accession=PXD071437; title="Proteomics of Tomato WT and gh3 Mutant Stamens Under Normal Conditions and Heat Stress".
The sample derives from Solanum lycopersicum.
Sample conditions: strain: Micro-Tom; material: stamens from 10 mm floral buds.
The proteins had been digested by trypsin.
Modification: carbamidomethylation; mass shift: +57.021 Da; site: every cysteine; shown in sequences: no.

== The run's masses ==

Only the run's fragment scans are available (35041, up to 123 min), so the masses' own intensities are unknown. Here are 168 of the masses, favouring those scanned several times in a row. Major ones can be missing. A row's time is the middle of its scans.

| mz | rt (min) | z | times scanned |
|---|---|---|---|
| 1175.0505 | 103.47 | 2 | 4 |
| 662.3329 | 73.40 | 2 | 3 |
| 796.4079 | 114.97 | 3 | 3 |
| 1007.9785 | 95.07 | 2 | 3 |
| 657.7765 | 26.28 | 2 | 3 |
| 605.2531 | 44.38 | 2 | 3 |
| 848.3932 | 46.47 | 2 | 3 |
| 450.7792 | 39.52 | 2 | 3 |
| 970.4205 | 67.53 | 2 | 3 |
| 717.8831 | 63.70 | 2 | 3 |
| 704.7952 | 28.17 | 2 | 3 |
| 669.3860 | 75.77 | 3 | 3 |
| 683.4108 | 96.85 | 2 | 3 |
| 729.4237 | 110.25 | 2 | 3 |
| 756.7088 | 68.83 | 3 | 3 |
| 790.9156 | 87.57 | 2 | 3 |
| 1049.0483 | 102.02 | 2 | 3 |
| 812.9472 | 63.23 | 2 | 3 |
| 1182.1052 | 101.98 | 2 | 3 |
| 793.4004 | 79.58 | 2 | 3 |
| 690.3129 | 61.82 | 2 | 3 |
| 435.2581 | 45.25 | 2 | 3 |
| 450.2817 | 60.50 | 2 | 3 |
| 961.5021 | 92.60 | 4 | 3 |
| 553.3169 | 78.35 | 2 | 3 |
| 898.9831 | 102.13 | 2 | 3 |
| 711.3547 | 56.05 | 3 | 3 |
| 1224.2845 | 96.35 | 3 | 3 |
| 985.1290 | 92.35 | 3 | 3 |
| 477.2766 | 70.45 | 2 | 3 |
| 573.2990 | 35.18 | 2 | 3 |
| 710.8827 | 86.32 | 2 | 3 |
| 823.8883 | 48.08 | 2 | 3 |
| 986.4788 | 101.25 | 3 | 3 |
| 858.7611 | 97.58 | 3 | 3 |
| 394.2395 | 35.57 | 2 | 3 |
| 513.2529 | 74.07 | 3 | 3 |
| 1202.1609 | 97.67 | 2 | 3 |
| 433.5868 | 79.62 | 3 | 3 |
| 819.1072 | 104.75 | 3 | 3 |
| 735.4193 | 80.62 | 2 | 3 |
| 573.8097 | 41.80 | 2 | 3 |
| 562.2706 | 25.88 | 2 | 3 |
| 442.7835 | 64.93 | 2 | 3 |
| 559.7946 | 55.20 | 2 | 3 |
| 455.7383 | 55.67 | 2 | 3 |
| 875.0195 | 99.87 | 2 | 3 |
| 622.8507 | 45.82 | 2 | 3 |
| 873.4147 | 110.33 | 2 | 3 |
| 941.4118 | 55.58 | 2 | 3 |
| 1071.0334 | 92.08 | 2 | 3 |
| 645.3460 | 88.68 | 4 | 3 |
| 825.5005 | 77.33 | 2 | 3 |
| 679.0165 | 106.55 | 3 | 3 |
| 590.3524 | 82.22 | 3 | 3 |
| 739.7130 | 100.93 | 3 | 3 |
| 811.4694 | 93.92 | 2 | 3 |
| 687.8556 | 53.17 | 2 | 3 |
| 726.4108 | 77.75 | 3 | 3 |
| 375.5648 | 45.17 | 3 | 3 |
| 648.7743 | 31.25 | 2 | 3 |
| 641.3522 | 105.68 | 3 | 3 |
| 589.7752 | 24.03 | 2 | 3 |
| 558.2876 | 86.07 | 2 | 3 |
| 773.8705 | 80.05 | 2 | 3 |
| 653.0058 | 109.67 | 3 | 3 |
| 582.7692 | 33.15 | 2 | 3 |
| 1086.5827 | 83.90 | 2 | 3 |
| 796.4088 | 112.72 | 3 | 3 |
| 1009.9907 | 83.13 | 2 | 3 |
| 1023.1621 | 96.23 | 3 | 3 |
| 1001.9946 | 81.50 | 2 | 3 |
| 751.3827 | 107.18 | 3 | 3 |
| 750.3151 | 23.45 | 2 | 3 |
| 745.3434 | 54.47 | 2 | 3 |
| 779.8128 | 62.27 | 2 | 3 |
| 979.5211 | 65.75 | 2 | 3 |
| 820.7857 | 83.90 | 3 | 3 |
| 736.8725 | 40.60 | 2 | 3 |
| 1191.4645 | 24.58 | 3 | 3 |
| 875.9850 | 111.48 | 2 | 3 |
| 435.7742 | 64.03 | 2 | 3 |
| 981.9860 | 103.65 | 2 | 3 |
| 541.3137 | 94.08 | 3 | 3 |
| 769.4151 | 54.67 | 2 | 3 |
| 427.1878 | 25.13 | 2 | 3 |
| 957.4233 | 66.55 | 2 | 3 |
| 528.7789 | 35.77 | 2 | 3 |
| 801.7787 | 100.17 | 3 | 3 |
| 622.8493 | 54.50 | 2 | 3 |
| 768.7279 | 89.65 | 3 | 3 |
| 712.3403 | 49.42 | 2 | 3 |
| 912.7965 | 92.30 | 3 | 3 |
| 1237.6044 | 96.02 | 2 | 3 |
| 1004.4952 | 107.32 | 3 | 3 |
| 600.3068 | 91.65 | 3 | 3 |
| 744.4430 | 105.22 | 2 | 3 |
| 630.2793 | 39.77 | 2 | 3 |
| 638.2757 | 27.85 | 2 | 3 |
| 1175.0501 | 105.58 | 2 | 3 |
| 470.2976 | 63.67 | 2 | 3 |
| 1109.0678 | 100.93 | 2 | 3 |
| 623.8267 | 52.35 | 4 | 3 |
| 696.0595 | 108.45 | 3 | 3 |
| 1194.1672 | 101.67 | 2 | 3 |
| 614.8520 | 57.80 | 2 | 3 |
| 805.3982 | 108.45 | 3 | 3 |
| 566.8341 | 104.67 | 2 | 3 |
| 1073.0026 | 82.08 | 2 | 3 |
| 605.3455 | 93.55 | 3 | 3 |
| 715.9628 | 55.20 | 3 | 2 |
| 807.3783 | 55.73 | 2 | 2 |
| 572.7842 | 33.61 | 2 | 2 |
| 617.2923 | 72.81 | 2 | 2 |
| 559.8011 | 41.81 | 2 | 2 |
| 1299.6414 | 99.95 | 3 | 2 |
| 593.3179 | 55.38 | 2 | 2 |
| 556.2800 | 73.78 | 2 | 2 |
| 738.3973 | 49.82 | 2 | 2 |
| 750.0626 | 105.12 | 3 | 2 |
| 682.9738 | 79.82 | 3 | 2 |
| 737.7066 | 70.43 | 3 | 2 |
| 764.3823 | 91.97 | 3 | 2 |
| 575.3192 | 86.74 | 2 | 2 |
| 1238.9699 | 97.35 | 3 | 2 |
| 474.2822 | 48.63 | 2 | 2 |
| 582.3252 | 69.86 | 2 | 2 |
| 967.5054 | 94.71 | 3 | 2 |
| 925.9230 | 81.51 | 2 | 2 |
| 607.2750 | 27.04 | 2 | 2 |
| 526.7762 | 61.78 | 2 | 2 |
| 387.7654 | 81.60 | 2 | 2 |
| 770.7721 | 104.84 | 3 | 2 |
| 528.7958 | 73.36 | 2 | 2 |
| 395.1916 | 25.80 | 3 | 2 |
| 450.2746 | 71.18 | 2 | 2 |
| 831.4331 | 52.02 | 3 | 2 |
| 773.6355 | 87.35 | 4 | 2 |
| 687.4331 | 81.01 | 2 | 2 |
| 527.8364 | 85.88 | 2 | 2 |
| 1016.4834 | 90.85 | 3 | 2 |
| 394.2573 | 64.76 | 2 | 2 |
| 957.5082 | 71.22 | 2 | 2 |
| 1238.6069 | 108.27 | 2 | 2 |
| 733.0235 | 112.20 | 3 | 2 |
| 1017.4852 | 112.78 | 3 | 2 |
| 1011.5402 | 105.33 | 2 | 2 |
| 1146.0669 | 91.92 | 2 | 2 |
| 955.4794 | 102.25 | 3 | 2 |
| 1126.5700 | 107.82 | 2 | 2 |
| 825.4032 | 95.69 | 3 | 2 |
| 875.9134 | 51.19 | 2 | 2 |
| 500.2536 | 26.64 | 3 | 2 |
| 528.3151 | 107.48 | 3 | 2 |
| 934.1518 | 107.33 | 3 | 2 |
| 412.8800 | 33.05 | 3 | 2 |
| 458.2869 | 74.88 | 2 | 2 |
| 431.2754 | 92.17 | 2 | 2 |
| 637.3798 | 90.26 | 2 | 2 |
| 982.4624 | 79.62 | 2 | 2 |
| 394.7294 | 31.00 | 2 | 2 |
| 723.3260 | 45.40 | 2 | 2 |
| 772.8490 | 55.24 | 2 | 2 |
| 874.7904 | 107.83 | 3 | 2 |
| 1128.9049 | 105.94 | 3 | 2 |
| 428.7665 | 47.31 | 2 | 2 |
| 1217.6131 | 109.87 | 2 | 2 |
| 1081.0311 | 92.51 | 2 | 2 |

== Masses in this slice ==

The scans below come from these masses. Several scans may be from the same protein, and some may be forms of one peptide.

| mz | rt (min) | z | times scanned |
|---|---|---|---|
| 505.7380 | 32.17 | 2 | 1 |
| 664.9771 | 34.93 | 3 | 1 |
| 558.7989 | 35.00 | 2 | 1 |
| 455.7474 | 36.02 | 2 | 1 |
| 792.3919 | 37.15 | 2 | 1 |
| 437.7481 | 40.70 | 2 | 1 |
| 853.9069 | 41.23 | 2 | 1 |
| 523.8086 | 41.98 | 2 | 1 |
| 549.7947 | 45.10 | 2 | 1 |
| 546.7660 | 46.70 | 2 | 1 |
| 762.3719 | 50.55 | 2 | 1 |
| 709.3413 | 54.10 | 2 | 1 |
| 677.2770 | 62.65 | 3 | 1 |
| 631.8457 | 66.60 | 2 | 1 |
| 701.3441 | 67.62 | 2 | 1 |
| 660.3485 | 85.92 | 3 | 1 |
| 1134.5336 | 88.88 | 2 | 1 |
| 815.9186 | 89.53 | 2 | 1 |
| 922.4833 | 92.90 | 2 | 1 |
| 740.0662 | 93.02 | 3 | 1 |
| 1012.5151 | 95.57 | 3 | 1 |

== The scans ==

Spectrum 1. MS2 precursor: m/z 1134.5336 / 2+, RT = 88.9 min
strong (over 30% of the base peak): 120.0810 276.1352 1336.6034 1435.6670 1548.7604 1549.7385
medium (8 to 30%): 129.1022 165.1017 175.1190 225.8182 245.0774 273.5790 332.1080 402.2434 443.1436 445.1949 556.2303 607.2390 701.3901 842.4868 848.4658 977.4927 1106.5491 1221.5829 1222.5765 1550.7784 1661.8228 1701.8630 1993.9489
Candidate: FQSDELLVDDEEFGLEGGIR
How sure: 99%
Lower-ranked matches: -
From: ER membrane protein complex subunit 10 (A0A3Q7G0C5)
Ion assignments: 120.0810 imm F, 175.1190 y1, 245.0774 DE internal, 276.1352 b2, 332.1080 SDE internal, 402.2434 y4, 445.1949 SDEL internal, 607.2390 b5, 701.3901 y7, 848.4658 y8, 977.4927 y9, 1106.5491 y10, 1221.5829 y11, 1336.6034 y12, 1435.6670 y13, 1548.7604 y14, 1661.8228 y15

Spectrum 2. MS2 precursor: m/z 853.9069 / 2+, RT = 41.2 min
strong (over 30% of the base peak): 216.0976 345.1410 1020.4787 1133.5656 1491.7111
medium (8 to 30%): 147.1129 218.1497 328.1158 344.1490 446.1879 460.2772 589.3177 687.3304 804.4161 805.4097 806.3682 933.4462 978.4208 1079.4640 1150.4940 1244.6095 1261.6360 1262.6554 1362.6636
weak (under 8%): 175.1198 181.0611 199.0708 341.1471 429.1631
Candidate: SQETQLSESQEELAK
How sure: 99%
Lower-ranked matches: -
From: WIT1/2 N-terminal helical bundle domain-containing protein (LOC101256605, A0A3Q7I6K7)
Ion assignments: 147.1129 y1, 199.0708 b2-NH3, 216.0976 b2, 218.1497 y2, 328.1158 b3-NH3, 345.1410 b3, 429.1631 b4-NH3, 446.1879 b4, 460.2772 y4, 589.3177 y5, 687.3304 b6, 804.4161 y7, 933.4462 y8, 1020.4787 y9, 1133.5656 y10, 1244.6095 y11-NH3, 1261.6360 y11, 1362.6636 y12, 1491.7111 y13

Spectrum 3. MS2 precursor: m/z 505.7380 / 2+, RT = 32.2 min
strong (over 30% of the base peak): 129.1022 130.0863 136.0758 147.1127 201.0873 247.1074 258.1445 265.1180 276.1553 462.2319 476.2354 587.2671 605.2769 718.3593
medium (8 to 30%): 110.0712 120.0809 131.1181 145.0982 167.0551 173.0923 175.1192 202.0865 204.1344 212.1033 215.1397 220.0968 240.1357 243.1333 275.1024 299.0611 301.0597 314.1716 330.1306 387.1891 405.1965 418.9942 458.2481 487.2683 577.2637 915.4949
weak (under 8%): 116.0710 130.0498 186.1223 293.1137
Candidate: EYLEAEEK
How sure: 99%
Lower-ranked matches: -
From: WIT1/2 N-terminal helical bundle domain-containing protein (LOC101256605, A0A3Q7I6K7)
Ion assignments: 129.1022 y1-H2O, 130.0863 y1-NH3, 136.0758 imm Y, 147.1127 y1, 173.0923 EA-CO internal, 201.0873 EA internal, 215.1397 LE-CO internal, 243.1333 LE internal, 258.1445 y2-H2O, 265.1180 a2, 275.1024 b2-H2O, 276.1553 y2, 293.1137 b2, 314.1716 LEA internal, 330.1306 EAE internal, 387.1891 y3-H2O, 405.1965 y3, 476.2354 y4, 587.2671 y5-H2O, 605.2769 y5, 718.3593 y6

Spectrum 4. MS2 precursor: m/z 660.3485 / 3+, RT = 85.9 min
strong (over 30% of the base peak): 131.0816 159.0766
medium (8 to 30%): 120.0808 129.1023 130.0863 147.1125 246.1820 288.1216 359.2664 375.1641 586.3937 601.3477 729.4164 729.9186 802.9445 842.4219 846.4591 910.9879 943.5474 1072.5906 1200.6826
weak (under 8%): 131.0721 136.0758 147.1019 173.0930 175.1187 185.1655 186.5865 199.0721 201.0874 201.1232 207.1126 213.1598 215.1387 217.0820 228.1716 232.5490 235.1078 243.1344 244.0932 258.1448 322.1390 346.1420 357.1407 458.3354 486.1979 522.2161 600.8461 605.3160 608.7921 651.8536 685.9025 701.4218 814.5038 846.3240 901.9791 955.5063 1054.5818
Candidate: SAESFSAVKEELDQVLVK
How sure: 99%
Lower-ranked matches: -
From: WIT1/2 N-terminal helical bundle domain-containing protein (LOC101256605, A0A3Q7I6K7)
Ion assignments: 120.0808 imm F, 129.1023 y1-H2O, 130.0863 y1-NH3, 131.0816 a2, 147.1125 y1, 159.0766 b2, 173.0930 AE-CO internal, 185.1655 VL-CO internal, 199.0721 ES-H2O internal, 201.0874 AE internal, 207.1126 SF-CO internal, 213.1598 VL internal, 215.1387 EL-CO internal, 217.0820 ES internal, 228.1716 y2-H2O, 235.1078 SF internal, 243.1344 EL internal, 244.0932 DQ internal, 246.1820 y2, 258.1448 KE internal, 288.1216 b3, 322.1390 SFS internal, 357.1407 b4-H2O, 359.2664 y3, 458.3354 y4, 522.2161 b5, 586.3937 y5, 600.8461 y10++, 685.9025 y12++, 701.4218 y6, 729.4164 y13++, 729.9186 y13++ iso1, 802.9445 y14++, 814.5038 y7, 846.4591 y15++, 901.9791 y16-H2O++, 910.9879 y16++, 943.5474 y8, 1054.5818 y9-H2O, 1072.5906 y9, 1200.6826 y10

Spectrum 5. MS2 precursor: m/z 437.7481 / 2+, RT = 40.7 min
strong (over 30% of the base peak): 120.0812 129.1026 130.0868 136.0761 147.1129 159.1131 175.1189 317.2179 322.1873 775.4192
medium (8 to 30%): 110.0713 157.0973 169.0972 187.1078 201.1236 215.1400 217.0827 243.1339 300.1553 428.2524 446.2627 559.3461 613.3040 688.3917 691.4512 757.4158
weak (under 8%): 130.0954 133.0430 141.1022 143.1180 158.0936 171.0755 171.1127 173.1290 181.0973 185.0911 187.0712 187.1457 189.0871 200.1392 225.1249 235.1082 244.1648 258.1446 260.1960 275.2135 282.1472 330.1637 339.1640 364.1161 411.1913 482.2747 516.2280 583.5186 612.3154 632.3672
Candidate: VSELEGIK
How sure: 99%
Lower-ranked matches: -
From: WIT1/2 N-terminal helical bundle domain-containing protein (LOC101256605, A0A3Q7I6K7)
Ion assignments: 129.1026 y1-H2O, 130.0868 y1-NH3, 143.1180 GI-CO internal, 147.1129 y1, 159.1131 a2, 169.0972 b2-H2O, 171.1127 GI internal, 187.0712 EG internal, 187.1078 b2, 189.0871 SE-CO internal, 215.1400 EL-CO internal, 217.0827 SE internal, 225.1249 EL-H2O internal, 243.1339 EL internal, 260.1960 y2, 282.1472 LEG-H2O internal, 300.1553 LEG internal, 317.2179 y3, 330.1637 SEL internal, 428.2524 y4-H2O, 446.2627 y4, 559.3461 y5, 688.3917 y6, 757.4158 y7-H2O, 775.4192 y7

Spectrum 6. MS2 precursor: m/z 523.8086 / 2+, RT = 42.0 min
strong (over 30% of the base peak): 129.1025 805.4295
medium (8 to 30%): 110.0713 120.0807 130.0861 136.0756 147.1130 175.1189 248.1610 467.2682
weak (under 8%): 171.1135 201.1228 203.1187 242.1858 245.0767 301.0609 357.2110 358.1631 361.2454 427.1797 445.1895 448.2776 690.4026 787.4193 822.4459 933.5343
Candidate: LKDELSLTK
How sure: 99%
Lower-ranked matches: -
From: WIT1/2 N-terminal helical bundle domain-containing protein (LOC101256605, A0A3Q7I6K7)
Ion assignments: 129.1025 y1-H2O, 130.0861 y1-NH3, 147.1130 y1, 242.1858 b2, 248.1610 y2, 357.2110 b3, 358.1631 DEL internal, 361.2454 y3, 448.2776 y4, 467.2682 y8++, 690.4026 y6, 787.4193 y7-H2O, 805.4295 y7, 933.5343 y8

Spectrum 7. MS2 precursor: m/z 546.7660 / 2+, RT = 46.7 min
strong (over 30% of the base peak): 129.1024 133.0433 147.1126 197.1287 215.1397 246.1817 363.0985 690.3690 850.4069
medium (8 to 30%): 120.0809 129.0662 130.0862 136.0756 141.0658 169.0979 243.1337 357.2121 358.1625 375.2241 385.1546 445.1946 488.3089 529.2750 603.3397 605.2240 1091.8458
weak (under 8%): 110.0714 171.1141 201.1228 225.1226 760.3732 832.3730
Candidate: ELCSDLEVK
How sure: 99%
Lower-ranked matches: -
From: WIT1/2 N-terminal helical bundle domain-containing protein (LOC101256605, A0A3Q7I6K7)
Ion assignments: 129.1024 y1-H2O, 130.0862 y1-NH3, 133.0433 imm C(cam), 147.1126 y1, 215.1397 a2, 225.1226 b2-H2O, 243.1337 b2, 246.1817 y2, 357.2121 y3-H2O, 358.1625 DLE internal, 363.0985 CSD internal, 375.2241 y3, 385.1546 b3-H2O, 445.1946 SDLE internal, 488.3089 y4, 603.3397 y5, 605.2240 b5, 690.3690 y6, 850.4069 y7

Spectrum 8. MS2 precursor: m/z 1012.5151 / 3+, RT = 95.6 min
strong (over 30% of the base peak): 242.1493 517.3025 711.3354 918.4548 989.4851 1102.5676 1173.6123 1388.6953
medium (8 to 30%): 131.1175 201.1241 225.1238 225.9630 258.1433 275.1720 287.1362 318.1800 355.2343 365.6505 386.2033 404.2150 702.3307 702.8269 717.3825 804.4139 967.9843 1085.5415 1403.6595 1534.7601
Candidate: LQLSDDKFSNADSLLSQALANSAELEQK
How sure: 99%
Lower-ranked matches: -
From: WIT1/2 N-terminal helical bundle domain-containing protein (LOC101256605, A0A3Q7I6K7)
Ion assignments: 201.1241 LS internal, 225.1238 b2-NH3, 242.1493 b2, 258.1433 y2-NH3, 275.1720 y2, 287.1362 SQA internal, 355.2343 b3, 386.2033 y3-H2O, 404.2150 y3, 517.3025 y4, 702.3307 b13-H2O++, 702.8269 b13-NH3++, 711.3354 b13++, 717.3825 y6, 804.4139 y7, 918.4548 y8, 989.4851 y9, 1085.5415 y10-NH3, 1102.5676 y10, 1173.6123 y11, 1388.6953 y13, 1403.6595 b13-H2O, 1534.7601 b14

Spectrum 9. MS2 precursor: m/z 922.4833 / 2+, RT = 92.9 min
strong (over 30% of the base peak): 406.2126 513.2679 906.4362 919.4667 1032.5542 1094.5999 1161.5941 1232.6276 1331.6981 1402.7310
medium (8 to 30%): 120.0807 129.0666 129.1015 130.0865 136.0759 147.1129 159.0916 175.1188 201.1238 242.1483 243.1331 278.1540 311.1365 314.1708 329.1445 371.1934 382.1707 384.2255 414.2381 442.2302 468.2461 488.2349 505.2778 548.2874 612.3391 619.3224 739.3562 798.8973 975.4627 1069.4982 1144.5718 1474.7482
Candidate: GALEAAVAELNNSVVQMK
How sure: 99%
Lower-ranked matches: -
From: WIT1/2 N-terminal helical bundle domain-containing protein (LOC101256605, A0A3Q7I6K7)
Ion assignments: 129.0666 b2, 129.1015 y1-H2O, 130.0865 y1-NH3, 147.1129 y1, 242.1483 b3, 243.1331 LE internal, 278.1540 y2, 314.1708 ALE internal, 371.1934 b4, 406.2126 y3, 414.2381 a5, 442.2302 b5, 505.2778 y4, 513.2679 b6, 612.3391 b7, 919.4667 y8, 1032.5542 y9, 1144.5718 y10-NH3, 1161.5941 y10, 1232.6276 y11, 1331.6981 y12, 1402.7310 y13

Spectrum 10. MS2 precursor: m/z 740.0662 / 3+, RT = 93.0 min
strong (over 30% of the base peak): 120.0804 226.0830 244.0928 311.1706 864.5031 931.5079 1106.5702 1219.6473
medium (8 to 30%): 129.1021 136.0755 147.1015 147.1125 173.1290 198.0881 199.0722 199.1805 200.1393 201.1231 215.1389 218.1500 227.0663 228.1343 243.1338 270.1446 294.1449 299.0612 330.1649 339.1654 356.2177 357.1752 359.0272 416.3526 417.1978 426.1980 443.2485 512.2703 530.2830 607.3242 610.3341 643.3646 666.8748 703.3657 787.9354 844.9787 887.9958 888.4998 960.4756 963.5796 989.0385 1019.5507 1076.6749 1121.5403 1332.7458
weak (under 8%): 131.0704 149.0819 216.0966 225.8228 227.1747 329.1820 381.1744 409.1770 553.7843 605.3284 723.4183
Candidate: ENISSLELLISSTKEDLQAK
How sure: 99%
Lower-ranked matches: -
From: WIT1/2 N-terminal helical bundle domain-containing protein (LOC101256605, A0A3Q7I6K7)
Ion assignments: 129.1021 y1-H2O, 147.1125 y1, 199.1805 LL-CO internal, 200.1393 y2-H2O, 201.1231 y2-NH3, 215.1389 LE-CO internal, 216.0966 a2, 218.1500 y2, 226.0830 b2-H2O, 227.0663 b2-NH3, 227.1747 LL internal, 243.1338 LE internal, 244.0928 b2, 329.1820 a3, 330.1649 SLE internal, 339.1654 b3-H2O, 356.2177 LEL internal, 357.1752 b3, 417.1978 SSLE internal, 426.1980 b4-H2O, 443.2485 SLEL internal, 553.7843 y10++, 610.3341 y11++, 666.8748 y12++, 703.3657 y6, 723.4183 y13++, 787.9354 y14++, 887.9958 y16++, 888.4998 y16++ iso1, 931.5079 y17++, 1019.5507 y9, 1106.5702 y10, 1219.6473 y11, 1332.7458 y12
Probably co-isolated: LGGYTIPAGAQLLVPLQTIHR (3+), giving 228.1343 b3, 605.3284 b6, 864.5031 y7, 963.5796 y8

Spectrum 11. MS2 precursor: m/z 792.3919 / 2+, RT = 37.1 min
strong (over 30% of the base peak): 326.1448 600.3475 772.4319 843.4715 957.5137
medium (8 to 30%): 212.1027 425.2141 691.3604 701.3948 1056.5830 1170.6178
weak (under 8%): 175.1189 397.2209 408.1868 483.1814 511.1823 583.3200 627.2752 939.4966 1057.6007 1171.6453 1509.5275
Candidate: SDPNNVNAATPQSIR
How sure: 99%
Lower-ranked matches: -
From: ER membrane protein complex subunit 10 (A0A3Q7G0C5)
Ion assignments: 175.1189 y1, 212.1027 PN internal, 326.1448 PNN internal, 425.2141 PNNV internal, 511.1823 b5-NH3, 583.3200 y5-NH3, 600.3475 y5, 627.2752 b6, 691.3604 y13++, 701.3948 y6, 772.4319 y7, 843.4715 y8, 939.4966 y9-H2O, 957.5137 y9, 1056.5830 y10, 1170.6178 y11

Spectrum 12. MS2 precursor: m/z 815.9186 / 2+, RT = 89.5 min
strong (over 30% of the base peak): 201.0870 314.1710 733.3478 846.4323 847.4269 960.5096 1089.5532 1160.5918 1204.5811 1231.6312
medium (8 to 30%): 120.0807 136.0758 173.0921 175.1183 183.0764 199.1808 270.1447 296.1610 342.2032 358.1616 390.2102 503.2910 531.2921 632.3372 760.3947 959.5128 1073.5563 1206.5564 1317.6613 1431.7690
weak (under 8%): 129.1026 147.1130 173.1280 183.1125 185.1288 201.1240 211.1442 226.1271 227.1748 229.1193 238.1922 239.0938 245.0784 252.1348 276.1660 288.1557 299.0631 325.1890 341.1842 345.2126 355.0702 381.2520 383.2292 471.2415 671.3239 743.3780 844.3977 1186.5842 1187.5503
Candidate: EALIDELSQELNTR
How sure: 99%
Lower-ranked matches: -
From: WIT1/2 N-terminal helical bundle domain-containing protein (LOC101256605, A0A3Q7I6K7)
Ion assignments: 173.0921 a2, 173.1280 LS-CO internal, 175.1183 y1, 183.0764 b2-H2O, 183.1125 LS-H2O internal, 185.1288 AL internal, 199.1808 LI-CO internal, 201.0870 b2, 201.1240 LS internal, 227.1748 LI internal, 229.1193 ID internal, 245.0784 DE internal, 276.1660 y2, 296.1610 b3-H2O, 314.1710 b3, 342.2032 LID internal, 358.1616 IDE internal, 390.2102 y3, 471.2415 LIDE internal, 503.2910 y4, 632.3372 y5, 671.3239 b6, 760.3947 y6, 847.4269 y7, 960.5096 y8, 1089.5532 y9, 1187.5503 y10-NH3, 1204.5811 y10, 1317.6613 y11

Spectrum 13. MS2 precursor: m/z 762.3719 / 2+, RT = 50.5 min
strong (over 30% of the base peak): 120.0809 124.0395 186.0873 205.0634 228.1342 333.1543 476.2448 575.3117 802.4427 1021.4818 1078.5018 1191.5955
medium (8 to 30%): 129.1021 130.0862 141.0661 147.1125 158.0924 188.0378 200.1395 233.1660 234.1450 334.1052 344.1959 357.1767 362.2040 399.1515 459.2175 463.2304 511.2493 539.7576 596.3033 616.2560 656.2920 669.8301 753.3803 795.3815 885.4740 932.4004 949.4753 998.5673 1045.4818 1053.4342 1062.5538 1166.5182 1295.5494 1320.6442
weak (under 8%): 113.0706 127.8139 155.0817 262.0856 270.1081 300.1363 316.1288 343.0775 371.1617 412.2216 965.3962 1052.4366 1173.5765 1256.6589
Candidate: NAFIGPEKEDFEK
How sure: 99%
Lower-ranked matches: -
From: ER membrane protein complex subunit 10 (A0A3Q7G0C5)
Ion assignments: 120.0809 imm F, 129.1021 y1-H2O, 130.0862 y1-NH3, 147.1125 y1, 155.0817 GP internal, 158.0924 a2, 186.0873 b2, 316.1288 b3-NH3, 333.1543 b3, 412.2216 GPEK internal, 511.2493 y8++, 539.7576 y9++, 596.3033 y10++, 669.8301 y11++, 795.3815 y6, 1021.4818 y8, 1078.5018 y9, 1173.5765 y10-H2O, 1191.5955 y10, 1320.6442 y11-H2O
Probably co-isolated: GM[Oxidation]EELM[Oxidation]NIVNQSK (2+), giving 205.0634 b2, 234.1450 y2, 334.1052 b3, 362.2040 y3, 476.2448 y4, 575.3117 y5, 802.4427 y7, 949.4753 y8, 1062.5538 y9

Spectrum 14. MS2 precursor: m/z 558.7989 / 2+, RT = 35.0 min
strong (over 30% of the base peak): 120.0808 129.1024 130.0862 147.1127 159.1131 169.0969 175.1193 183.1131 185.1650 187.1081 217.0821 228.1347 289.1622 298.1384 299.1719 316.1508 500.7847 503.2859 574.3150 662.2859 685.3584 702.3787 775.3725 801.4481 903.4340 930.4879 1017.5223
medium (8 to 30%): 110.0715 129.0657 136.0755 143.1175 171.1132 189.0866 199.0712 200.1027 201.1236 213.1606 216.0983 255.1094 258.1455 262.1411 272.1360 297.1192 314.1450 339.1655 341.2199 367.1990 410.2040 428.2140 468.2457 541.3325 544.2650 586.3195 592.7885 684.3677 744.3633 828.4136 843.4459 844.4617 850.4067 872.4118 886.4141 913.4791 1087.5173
Candidate: VSEVQANLEK
How sure: 99%
Lower-ranked matches: -
From: WIT1/2 N-terminal helical bundle domain-containing protein (LOC101256605, A0A3Q7I6K7)
Ion assignments: 129.1024 y1-H2O, 130.0862 y1-NH3, 147.1127 y1, 159.1131 a2, 169.0969 b2-H2O, 187.1081 b2, 189.0866 SE-CO internal, 199.0712 SE-H2O internal, 200.1027 QA internal, 217.0821 SE internal, 228.1347 VQ internal, 258.1455 y2-H2O, 298.1384 b3-H2O, 299.1719 VQA internal, 314.1450 QAN internal, 316.1508 b3, 428.2140 EVQA internal, 503.2859 y4, 574.3150 y5, 684.3677 y6-H2O, 685.3584 y6-NH3, 702.3787 y6, 801.4481 y7, 930.4879 y8, 1017.5223 y9

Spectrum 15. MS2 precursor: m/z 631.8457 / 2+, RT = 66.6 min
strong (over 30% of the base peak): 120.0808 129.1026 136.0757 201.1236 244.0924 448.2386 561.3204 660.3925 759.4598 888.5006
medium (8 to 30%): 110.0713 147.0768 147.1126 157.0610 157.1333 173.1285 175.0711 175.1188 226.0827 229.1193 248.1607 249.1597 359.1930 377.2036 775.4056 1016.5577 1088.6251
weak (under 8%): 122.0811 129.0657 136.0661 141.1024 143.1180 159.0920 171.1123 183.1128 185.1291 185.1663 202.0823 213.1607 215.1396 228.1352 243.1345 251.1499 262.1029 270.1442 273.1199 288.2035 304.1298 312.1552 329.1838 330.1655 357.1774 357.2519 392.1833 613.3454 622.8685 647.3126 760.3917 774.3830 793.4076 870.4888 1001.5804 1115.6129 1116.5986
Candidate: SSSLEVVLAETK
How sure: 99%
Lower-ranked matches: -
From: WIT1/2 N-terminal helical bundle domain-containing protein (LOC101256605, A0A3Q7I6K7)
Ion assignments: 129.1026 y1-H2O, 147.0768 a2, 147.1126 y1, 157.0610 b2-H2O, 157.1333 LA-CO internal, 173.1285 SL-CO internal, 175.0711 b2, 183.1128 SL-H2O internal, 185.1291 LA internal, 185.1663 VL-CO internal, 201.1236 SL internal, 213.1607 VL internal, 215.1396 LE-CO internal, 229.1193 EV internal, 243.1345 LE internal, 244.0924 b3-H2O, 248.1607 y2, 262.1029 b3, 312.1552 SLE-H2O internal, 330.1655 SLE internal, 357.1774 b4-H2O, 359.1930 y3-H2O, 377.2036 y3, 448.2386 y4, 561.3204 y5, 660.3925 y6, 759.4598 y7, 870.4888 y8-H2O, 888.5006 y8, 1001.5804 y9, 1088.6251 y10

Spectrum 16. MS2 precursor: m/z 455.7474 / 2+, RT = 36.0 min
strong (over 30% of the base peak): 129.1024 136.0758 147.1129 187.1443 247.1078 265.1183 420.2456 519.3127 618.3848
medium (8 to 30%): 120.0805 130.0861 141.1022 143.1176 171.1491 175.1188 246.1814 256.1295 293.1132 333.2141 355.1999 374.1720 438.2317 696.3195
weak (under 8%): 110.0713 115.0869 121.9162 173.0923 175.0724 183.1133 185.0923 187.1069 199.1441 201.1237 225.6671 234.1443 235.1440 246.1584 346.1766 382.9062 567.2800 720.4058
Candidate: EYVVSSVK
How sure: 99%
Lower-ranked matches: -
From: ER membrane protein complex subunit 10 (A0A3Q7G0C5)
Ion assignments: 129.1024 y1-H2O, 130.0861 y1-NH3, 136.0758 imm Y, 147.1129 y1, 171.1491 VV-CO internal, 175.0724 SS internal, 187.1069 VS internal, 199.1441 VV internal, 246.1814 y2, 265.1183 a2, 293.1132 b2, 333.2141 y3, 374.1720 b3-H2O, 420.2456 y4, 519.3127 y5, 618.3848 y6

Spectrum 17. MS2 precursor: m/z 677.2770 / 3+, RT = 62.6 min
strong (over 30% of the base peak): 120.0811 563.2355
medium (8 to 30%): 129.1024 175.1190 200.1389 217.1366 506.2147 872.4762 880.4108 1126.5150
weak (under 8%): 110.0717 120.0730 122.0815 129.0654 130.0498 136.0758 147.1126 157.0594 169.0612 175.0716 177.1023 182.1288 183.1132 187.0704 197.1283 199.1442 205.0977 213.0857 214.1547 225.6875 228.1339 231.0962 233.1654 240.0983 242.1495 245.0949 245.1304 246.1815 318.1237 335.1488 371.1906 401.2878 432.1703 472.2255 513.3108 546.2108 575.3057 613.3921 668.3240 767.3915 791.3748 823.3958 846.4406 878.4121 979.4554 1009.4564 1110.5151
Candidate: unknown

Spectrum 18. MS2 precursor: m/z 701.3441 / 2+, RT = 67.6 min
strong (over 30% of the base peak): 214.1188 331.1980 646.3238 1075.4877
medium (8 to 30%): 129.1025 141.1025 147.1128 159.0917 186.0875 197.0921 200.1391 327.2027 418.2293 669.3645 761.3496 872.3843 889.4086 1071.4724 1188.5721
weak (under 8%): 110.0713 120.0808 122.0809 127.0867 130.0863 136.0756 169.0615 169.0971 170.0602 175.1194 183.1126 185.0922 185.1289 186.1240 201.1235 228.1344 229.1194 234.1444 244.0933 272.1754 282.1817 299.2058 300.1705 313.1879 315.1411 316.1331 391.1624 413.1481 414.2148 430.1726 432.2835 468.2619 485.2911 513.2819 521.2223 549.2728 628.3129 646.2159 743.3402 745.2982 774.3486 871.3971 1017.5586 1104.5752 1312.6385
Candidate: VNIWQDPMSPSK
How sure: 99%
Lower-ranked matches: -
From: Uncharacterized protein (A0A3Q7JT32)
Ion assignments: 129.1025 y1-H2O, 130.0863 y1-NH3, 147.1128 y1, 159.0917 imm W, 185.0922 SP internal, 186.1240 a2, 197.0921 b2-NH3, 200.1391 NI-CO internal, 214.1188 b2, 228.1344 NI internal, 234.1444 y2, 244.0933 QD internal, 272.1754 IW-CO internal, 299.2058 a3, 300.1705 IW internal, 313.1879 y3-H2O, 316.1331 PMS internal, 327.2027 b3, 331.1980 y3, 414.2148 NIW internal, 418.2293 y4, 430.1726 WQD internal, 513.2819 b4, 549.2728 y5, 628.3129 y6-H2O, 646.3238 y6, 743.3402 y7-H2O, 761.3496 y7, 871.3971 y8-H2O, 872.3843 y8-NH3, 889.4086 y8, 1075.4877 y9, 1188.5721 y10

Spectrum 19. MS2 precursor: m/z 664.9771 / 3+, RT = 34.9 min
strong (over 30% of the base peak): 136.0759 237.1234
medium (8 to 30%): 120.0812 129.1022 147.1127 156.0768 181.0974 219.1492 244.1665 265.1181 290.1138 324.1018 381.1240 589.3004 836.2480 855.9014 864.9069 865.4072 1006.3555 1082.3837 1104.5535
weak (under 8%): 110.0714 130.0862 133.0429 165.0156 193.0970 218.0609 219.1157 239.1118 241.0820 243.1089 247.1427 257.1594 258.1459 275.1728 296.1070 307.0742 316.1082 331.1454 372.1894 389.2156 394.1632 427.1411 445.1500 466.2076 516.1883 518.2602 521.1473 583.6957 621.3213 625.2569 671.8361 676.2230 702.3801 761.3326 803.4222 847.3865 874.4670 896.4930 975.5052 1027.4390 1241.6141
Candidate: TYEEQTHETATLAENQK
How sure: 99%
Lower-ranked matches: -
From: WIT1/2 N-terminal helical bundle domain-containing protein (LOC101256605, A0A3Q7I6K7)
Ion assignments: 110.0714 imm H, 129.1022 y1-H2O, 130.0862 y1-NH3, 136.0759 imm Y, 147.1127 y1, 237.1234 a2, 243.1089 NQ internal, 257.1594 y2-H2O, 258.1459 y2-NH3, 265.1181 b2, 275.1728 y2, 372.1894 y3-NH3, 389.2156 y3, 394.1632 b3, 518.2602 y4, 589.3004 y5, 621.3213 y11++, 671.8361 y12++, 702.3801 y6, 803.4222 y7, 855.9014 y15-H2O++, 864.9069 y15++, 865.4072 y15++ iso1, 874.4670 y8, 975.5052 y9, 1104.5535 y10, 1241.6141 y11

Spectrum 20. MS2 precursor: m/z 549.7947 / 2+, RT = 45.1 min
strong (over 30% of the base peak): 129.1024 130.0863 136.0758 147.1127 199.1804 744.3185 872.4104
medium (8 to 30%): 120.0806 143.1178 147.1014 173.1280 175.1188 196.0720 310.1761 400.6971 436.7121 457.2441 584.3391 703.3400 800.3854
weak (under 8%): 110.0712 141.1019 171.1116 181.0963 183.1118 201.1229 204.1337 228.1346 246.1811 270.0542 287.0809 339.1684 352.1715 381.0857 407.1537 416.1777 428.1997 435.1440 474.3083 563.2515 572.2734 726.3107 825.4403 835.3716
Candidate: LLKGDDFYK
How sure: 98%
Lower-ranked matches: -
From: ER membrane protein complex subunit 10 (A0A3Q7G0C5)
Ion assignments: 120.0806 imm F, 129.1024 y1-H2O, 130.0863 y1-NH3, 136.0758 imm Y, 147.1127 y1, 199.1804 a2, 310.1761 y2, 416.1777 KGDD internal, 428.1997 y7-NH3++, 436.7121 y7++, 457.2441 y3, 572.2734 y4, 726.3107 y6-H2O, 744.3185 y6, 872.4104 y7

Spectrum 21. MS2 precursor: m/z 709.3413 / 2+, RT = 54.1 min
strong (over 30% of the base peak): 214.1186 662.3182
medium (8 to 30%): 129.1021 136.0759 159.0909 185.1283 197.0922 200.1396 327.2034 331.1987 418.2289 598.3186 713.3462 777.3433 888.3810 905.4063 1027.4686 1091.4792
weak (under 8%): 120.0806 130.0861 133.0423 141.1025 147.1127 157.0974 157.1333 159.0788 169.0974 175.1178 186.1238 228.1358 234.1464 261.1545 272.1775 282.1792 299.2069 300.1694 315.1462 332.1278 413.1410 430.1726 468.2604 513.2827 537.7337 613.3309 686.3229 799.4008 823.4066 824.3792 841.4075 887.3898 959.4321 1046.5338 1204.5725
Against scan 18, this peptide measures about 15.99 Da heavier. Recurring here: scan 18's b2, b3, b4, y1, y2, y3 and y4. Shifted by that mass: scan 18's y6 to 662.3182, y7 to 777.3433, y8 to 905.4063, y9 to 1091.4792, y10 to 1204.5725.
Candidate: VNIWQDPM[Oxidation]SPSK
How sure: 99%
Lower-ranked matches: -
From: Uncharacterized protein (A0A3Q7JT32)
Ion assignments: 129.1021 y1-H2O, 130.0861 y1-NH3, 147.1127 y1, 159.0909 imm W, 186.1238 a2, 197.0922 b2-NH3, 200.1396 NI-CO internal, 214.1186 b2, 228.1358 NI internal, 234.1464 y2, 272.1775 IW-CO internal, 299.2069 a3, 300.1694 IW internal, 315.1462 WQ internal, 327.2034 b3, 331.1987 y3, 332.1278 PM[Oxidation]S internal, 418.2289 y4, 430.1726 WQD internal, 513.2827 b4, 537.7337 y9-NH3++, 598.3186 y6-CH4SO, 662.3182 y6, 713.3462 y7-CH4SO, 777.3433 y7, 841.4075 y8-CH4SO, 887.3898 y8-H2O, 888.3810 y8-NH3, 905.4063 y8, 1091.4792 y9, 1204.5725 y10

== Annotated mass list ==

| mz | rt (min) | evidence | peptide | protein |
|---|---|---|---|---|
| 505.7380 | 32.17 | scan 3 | EYLEAEEK | WIT1/2 N-terminal helical bundle domain-containing protein (A0A3Q7I6K7) |
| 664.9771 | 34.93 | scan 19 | TYEEQTHETATLAENQK | WIT1/2 N-terminal helical bundle domain-containing protein (A0A3Q7I6K7) |
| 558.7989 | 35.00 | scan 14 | VSEVQANLEK | WIT1/2 N-terminal helical bundle domain-containing protein (A0A3Q7I6K7) |
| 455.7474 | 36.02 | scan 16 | EYVVSSVK | ER membrane protein complex subunit 10 (A0A3Q7G0C5) |
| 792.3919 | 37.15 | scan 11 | SDPNNVNAATPQSIR | ER membrane protein complex subunit 10 (A0A3Q7G0C5) |
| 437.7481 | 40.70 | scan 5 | VSELEGIK | WIT1/2 N-terminal helical bundle domain-containing protein (A0A3Q7I6K7) |
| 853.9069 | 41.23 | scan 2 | SQETQLSESQEELAK | WIT1/2 N-terminal helical bundle domain-containing protein (A0A3Q7I6K7) |
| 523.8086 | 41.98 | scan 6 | LKDELSLTK | WIT1/2 N-terminal helical bundle domain-containing protein (A0A3Q7I6K7) |
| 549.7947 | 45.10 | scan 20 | LLKGDDFYK | ER membrane protein complex subunit 10 (A0A3Q7G0C5) |
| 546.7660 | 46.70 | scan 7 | ELCSDLEVK | WIT1/2 N-terminal helical bundle domain-containing protein (A0A3Q7I6K7) |
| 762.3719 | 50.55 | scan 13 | NAFIGPEKEDFEK | ER membrane protein complex subunit 10 (A0A3Q7G0C5) |
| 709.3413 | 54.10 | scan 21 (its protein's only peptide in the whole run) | VNIWQDPM[Oxidation]SPSK | Uncharacterized protein (A0A3Q7JT32) (rests on one peptide) |
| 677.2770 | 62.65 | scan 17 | unknown | - |
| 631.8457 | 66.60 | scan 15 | SSSLEVVLAETK | WIT1/2 N-terminal helical bundle domain-containing protein (A0A3Q7I6K7) |
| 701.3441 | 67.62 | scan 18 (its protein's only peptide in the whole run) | VNIWQDPMSPSK | Uncharacterized protein (A0A3Q7JT32) (rests on one peptide) |
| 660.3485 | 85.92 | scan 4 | SAESFSAVKEELDQVLVK | WIT1/2 N-terminal helical bundle domain-containing protein (A0A3Q7I6K7) |
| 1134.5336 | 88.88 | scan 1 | FQSDELLVDDEEFGLEGGIR | ER membrane protein complex subunit 10 (A0A3Q7G0C5) |
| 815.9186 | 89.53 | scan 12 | EALIDELSQELNTR | WIT1/2 N-terminal helical bundle domain-containing protein (A0A3Q7I6K7) |
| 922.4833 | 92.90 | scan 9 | GALEAAVAELNNSVVQMK | WIT1/2 N-terminal helical bundle domain-containing protein (A0A3Q7I6K7) |
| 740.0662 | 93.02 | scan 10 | ENISSLELLISSTKEDLQAK | WIT1/2 N-terminal helical bundle domain-containing protein (A0A3Q7I6K7) |
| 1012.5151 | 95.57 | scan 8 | LQLSDDKFSNADSLLSQALANSAELEQK | WIT1/2 N-terminal helical bundle domain-containing protein (A0A3Q7I6K7) |

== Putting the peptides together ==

- Scans 1, 11, 13, 16 and 20: 5 peptides of ER membrane protein complex subunit 10 (A0A3Q7G0C5). These scans cover residues 23-42, 47-61, 115-136 and 150-157 of its 205 residues.
- Scans 2, 3, 4, 5, 6, 7, 8, 9, 10, 12, 14, 15 and 19: 13 peptides of WIT1/2 N-terminal helical bundle domain-containing protein (LOC101256605, A0A3Q7I6K7). These scans cover residues 90-97, 122-130, 315-328, 337-364, 383-397, 403-457, 735-744, 882-893, 1043-1060 and 1189-1205 of its 1511 residues.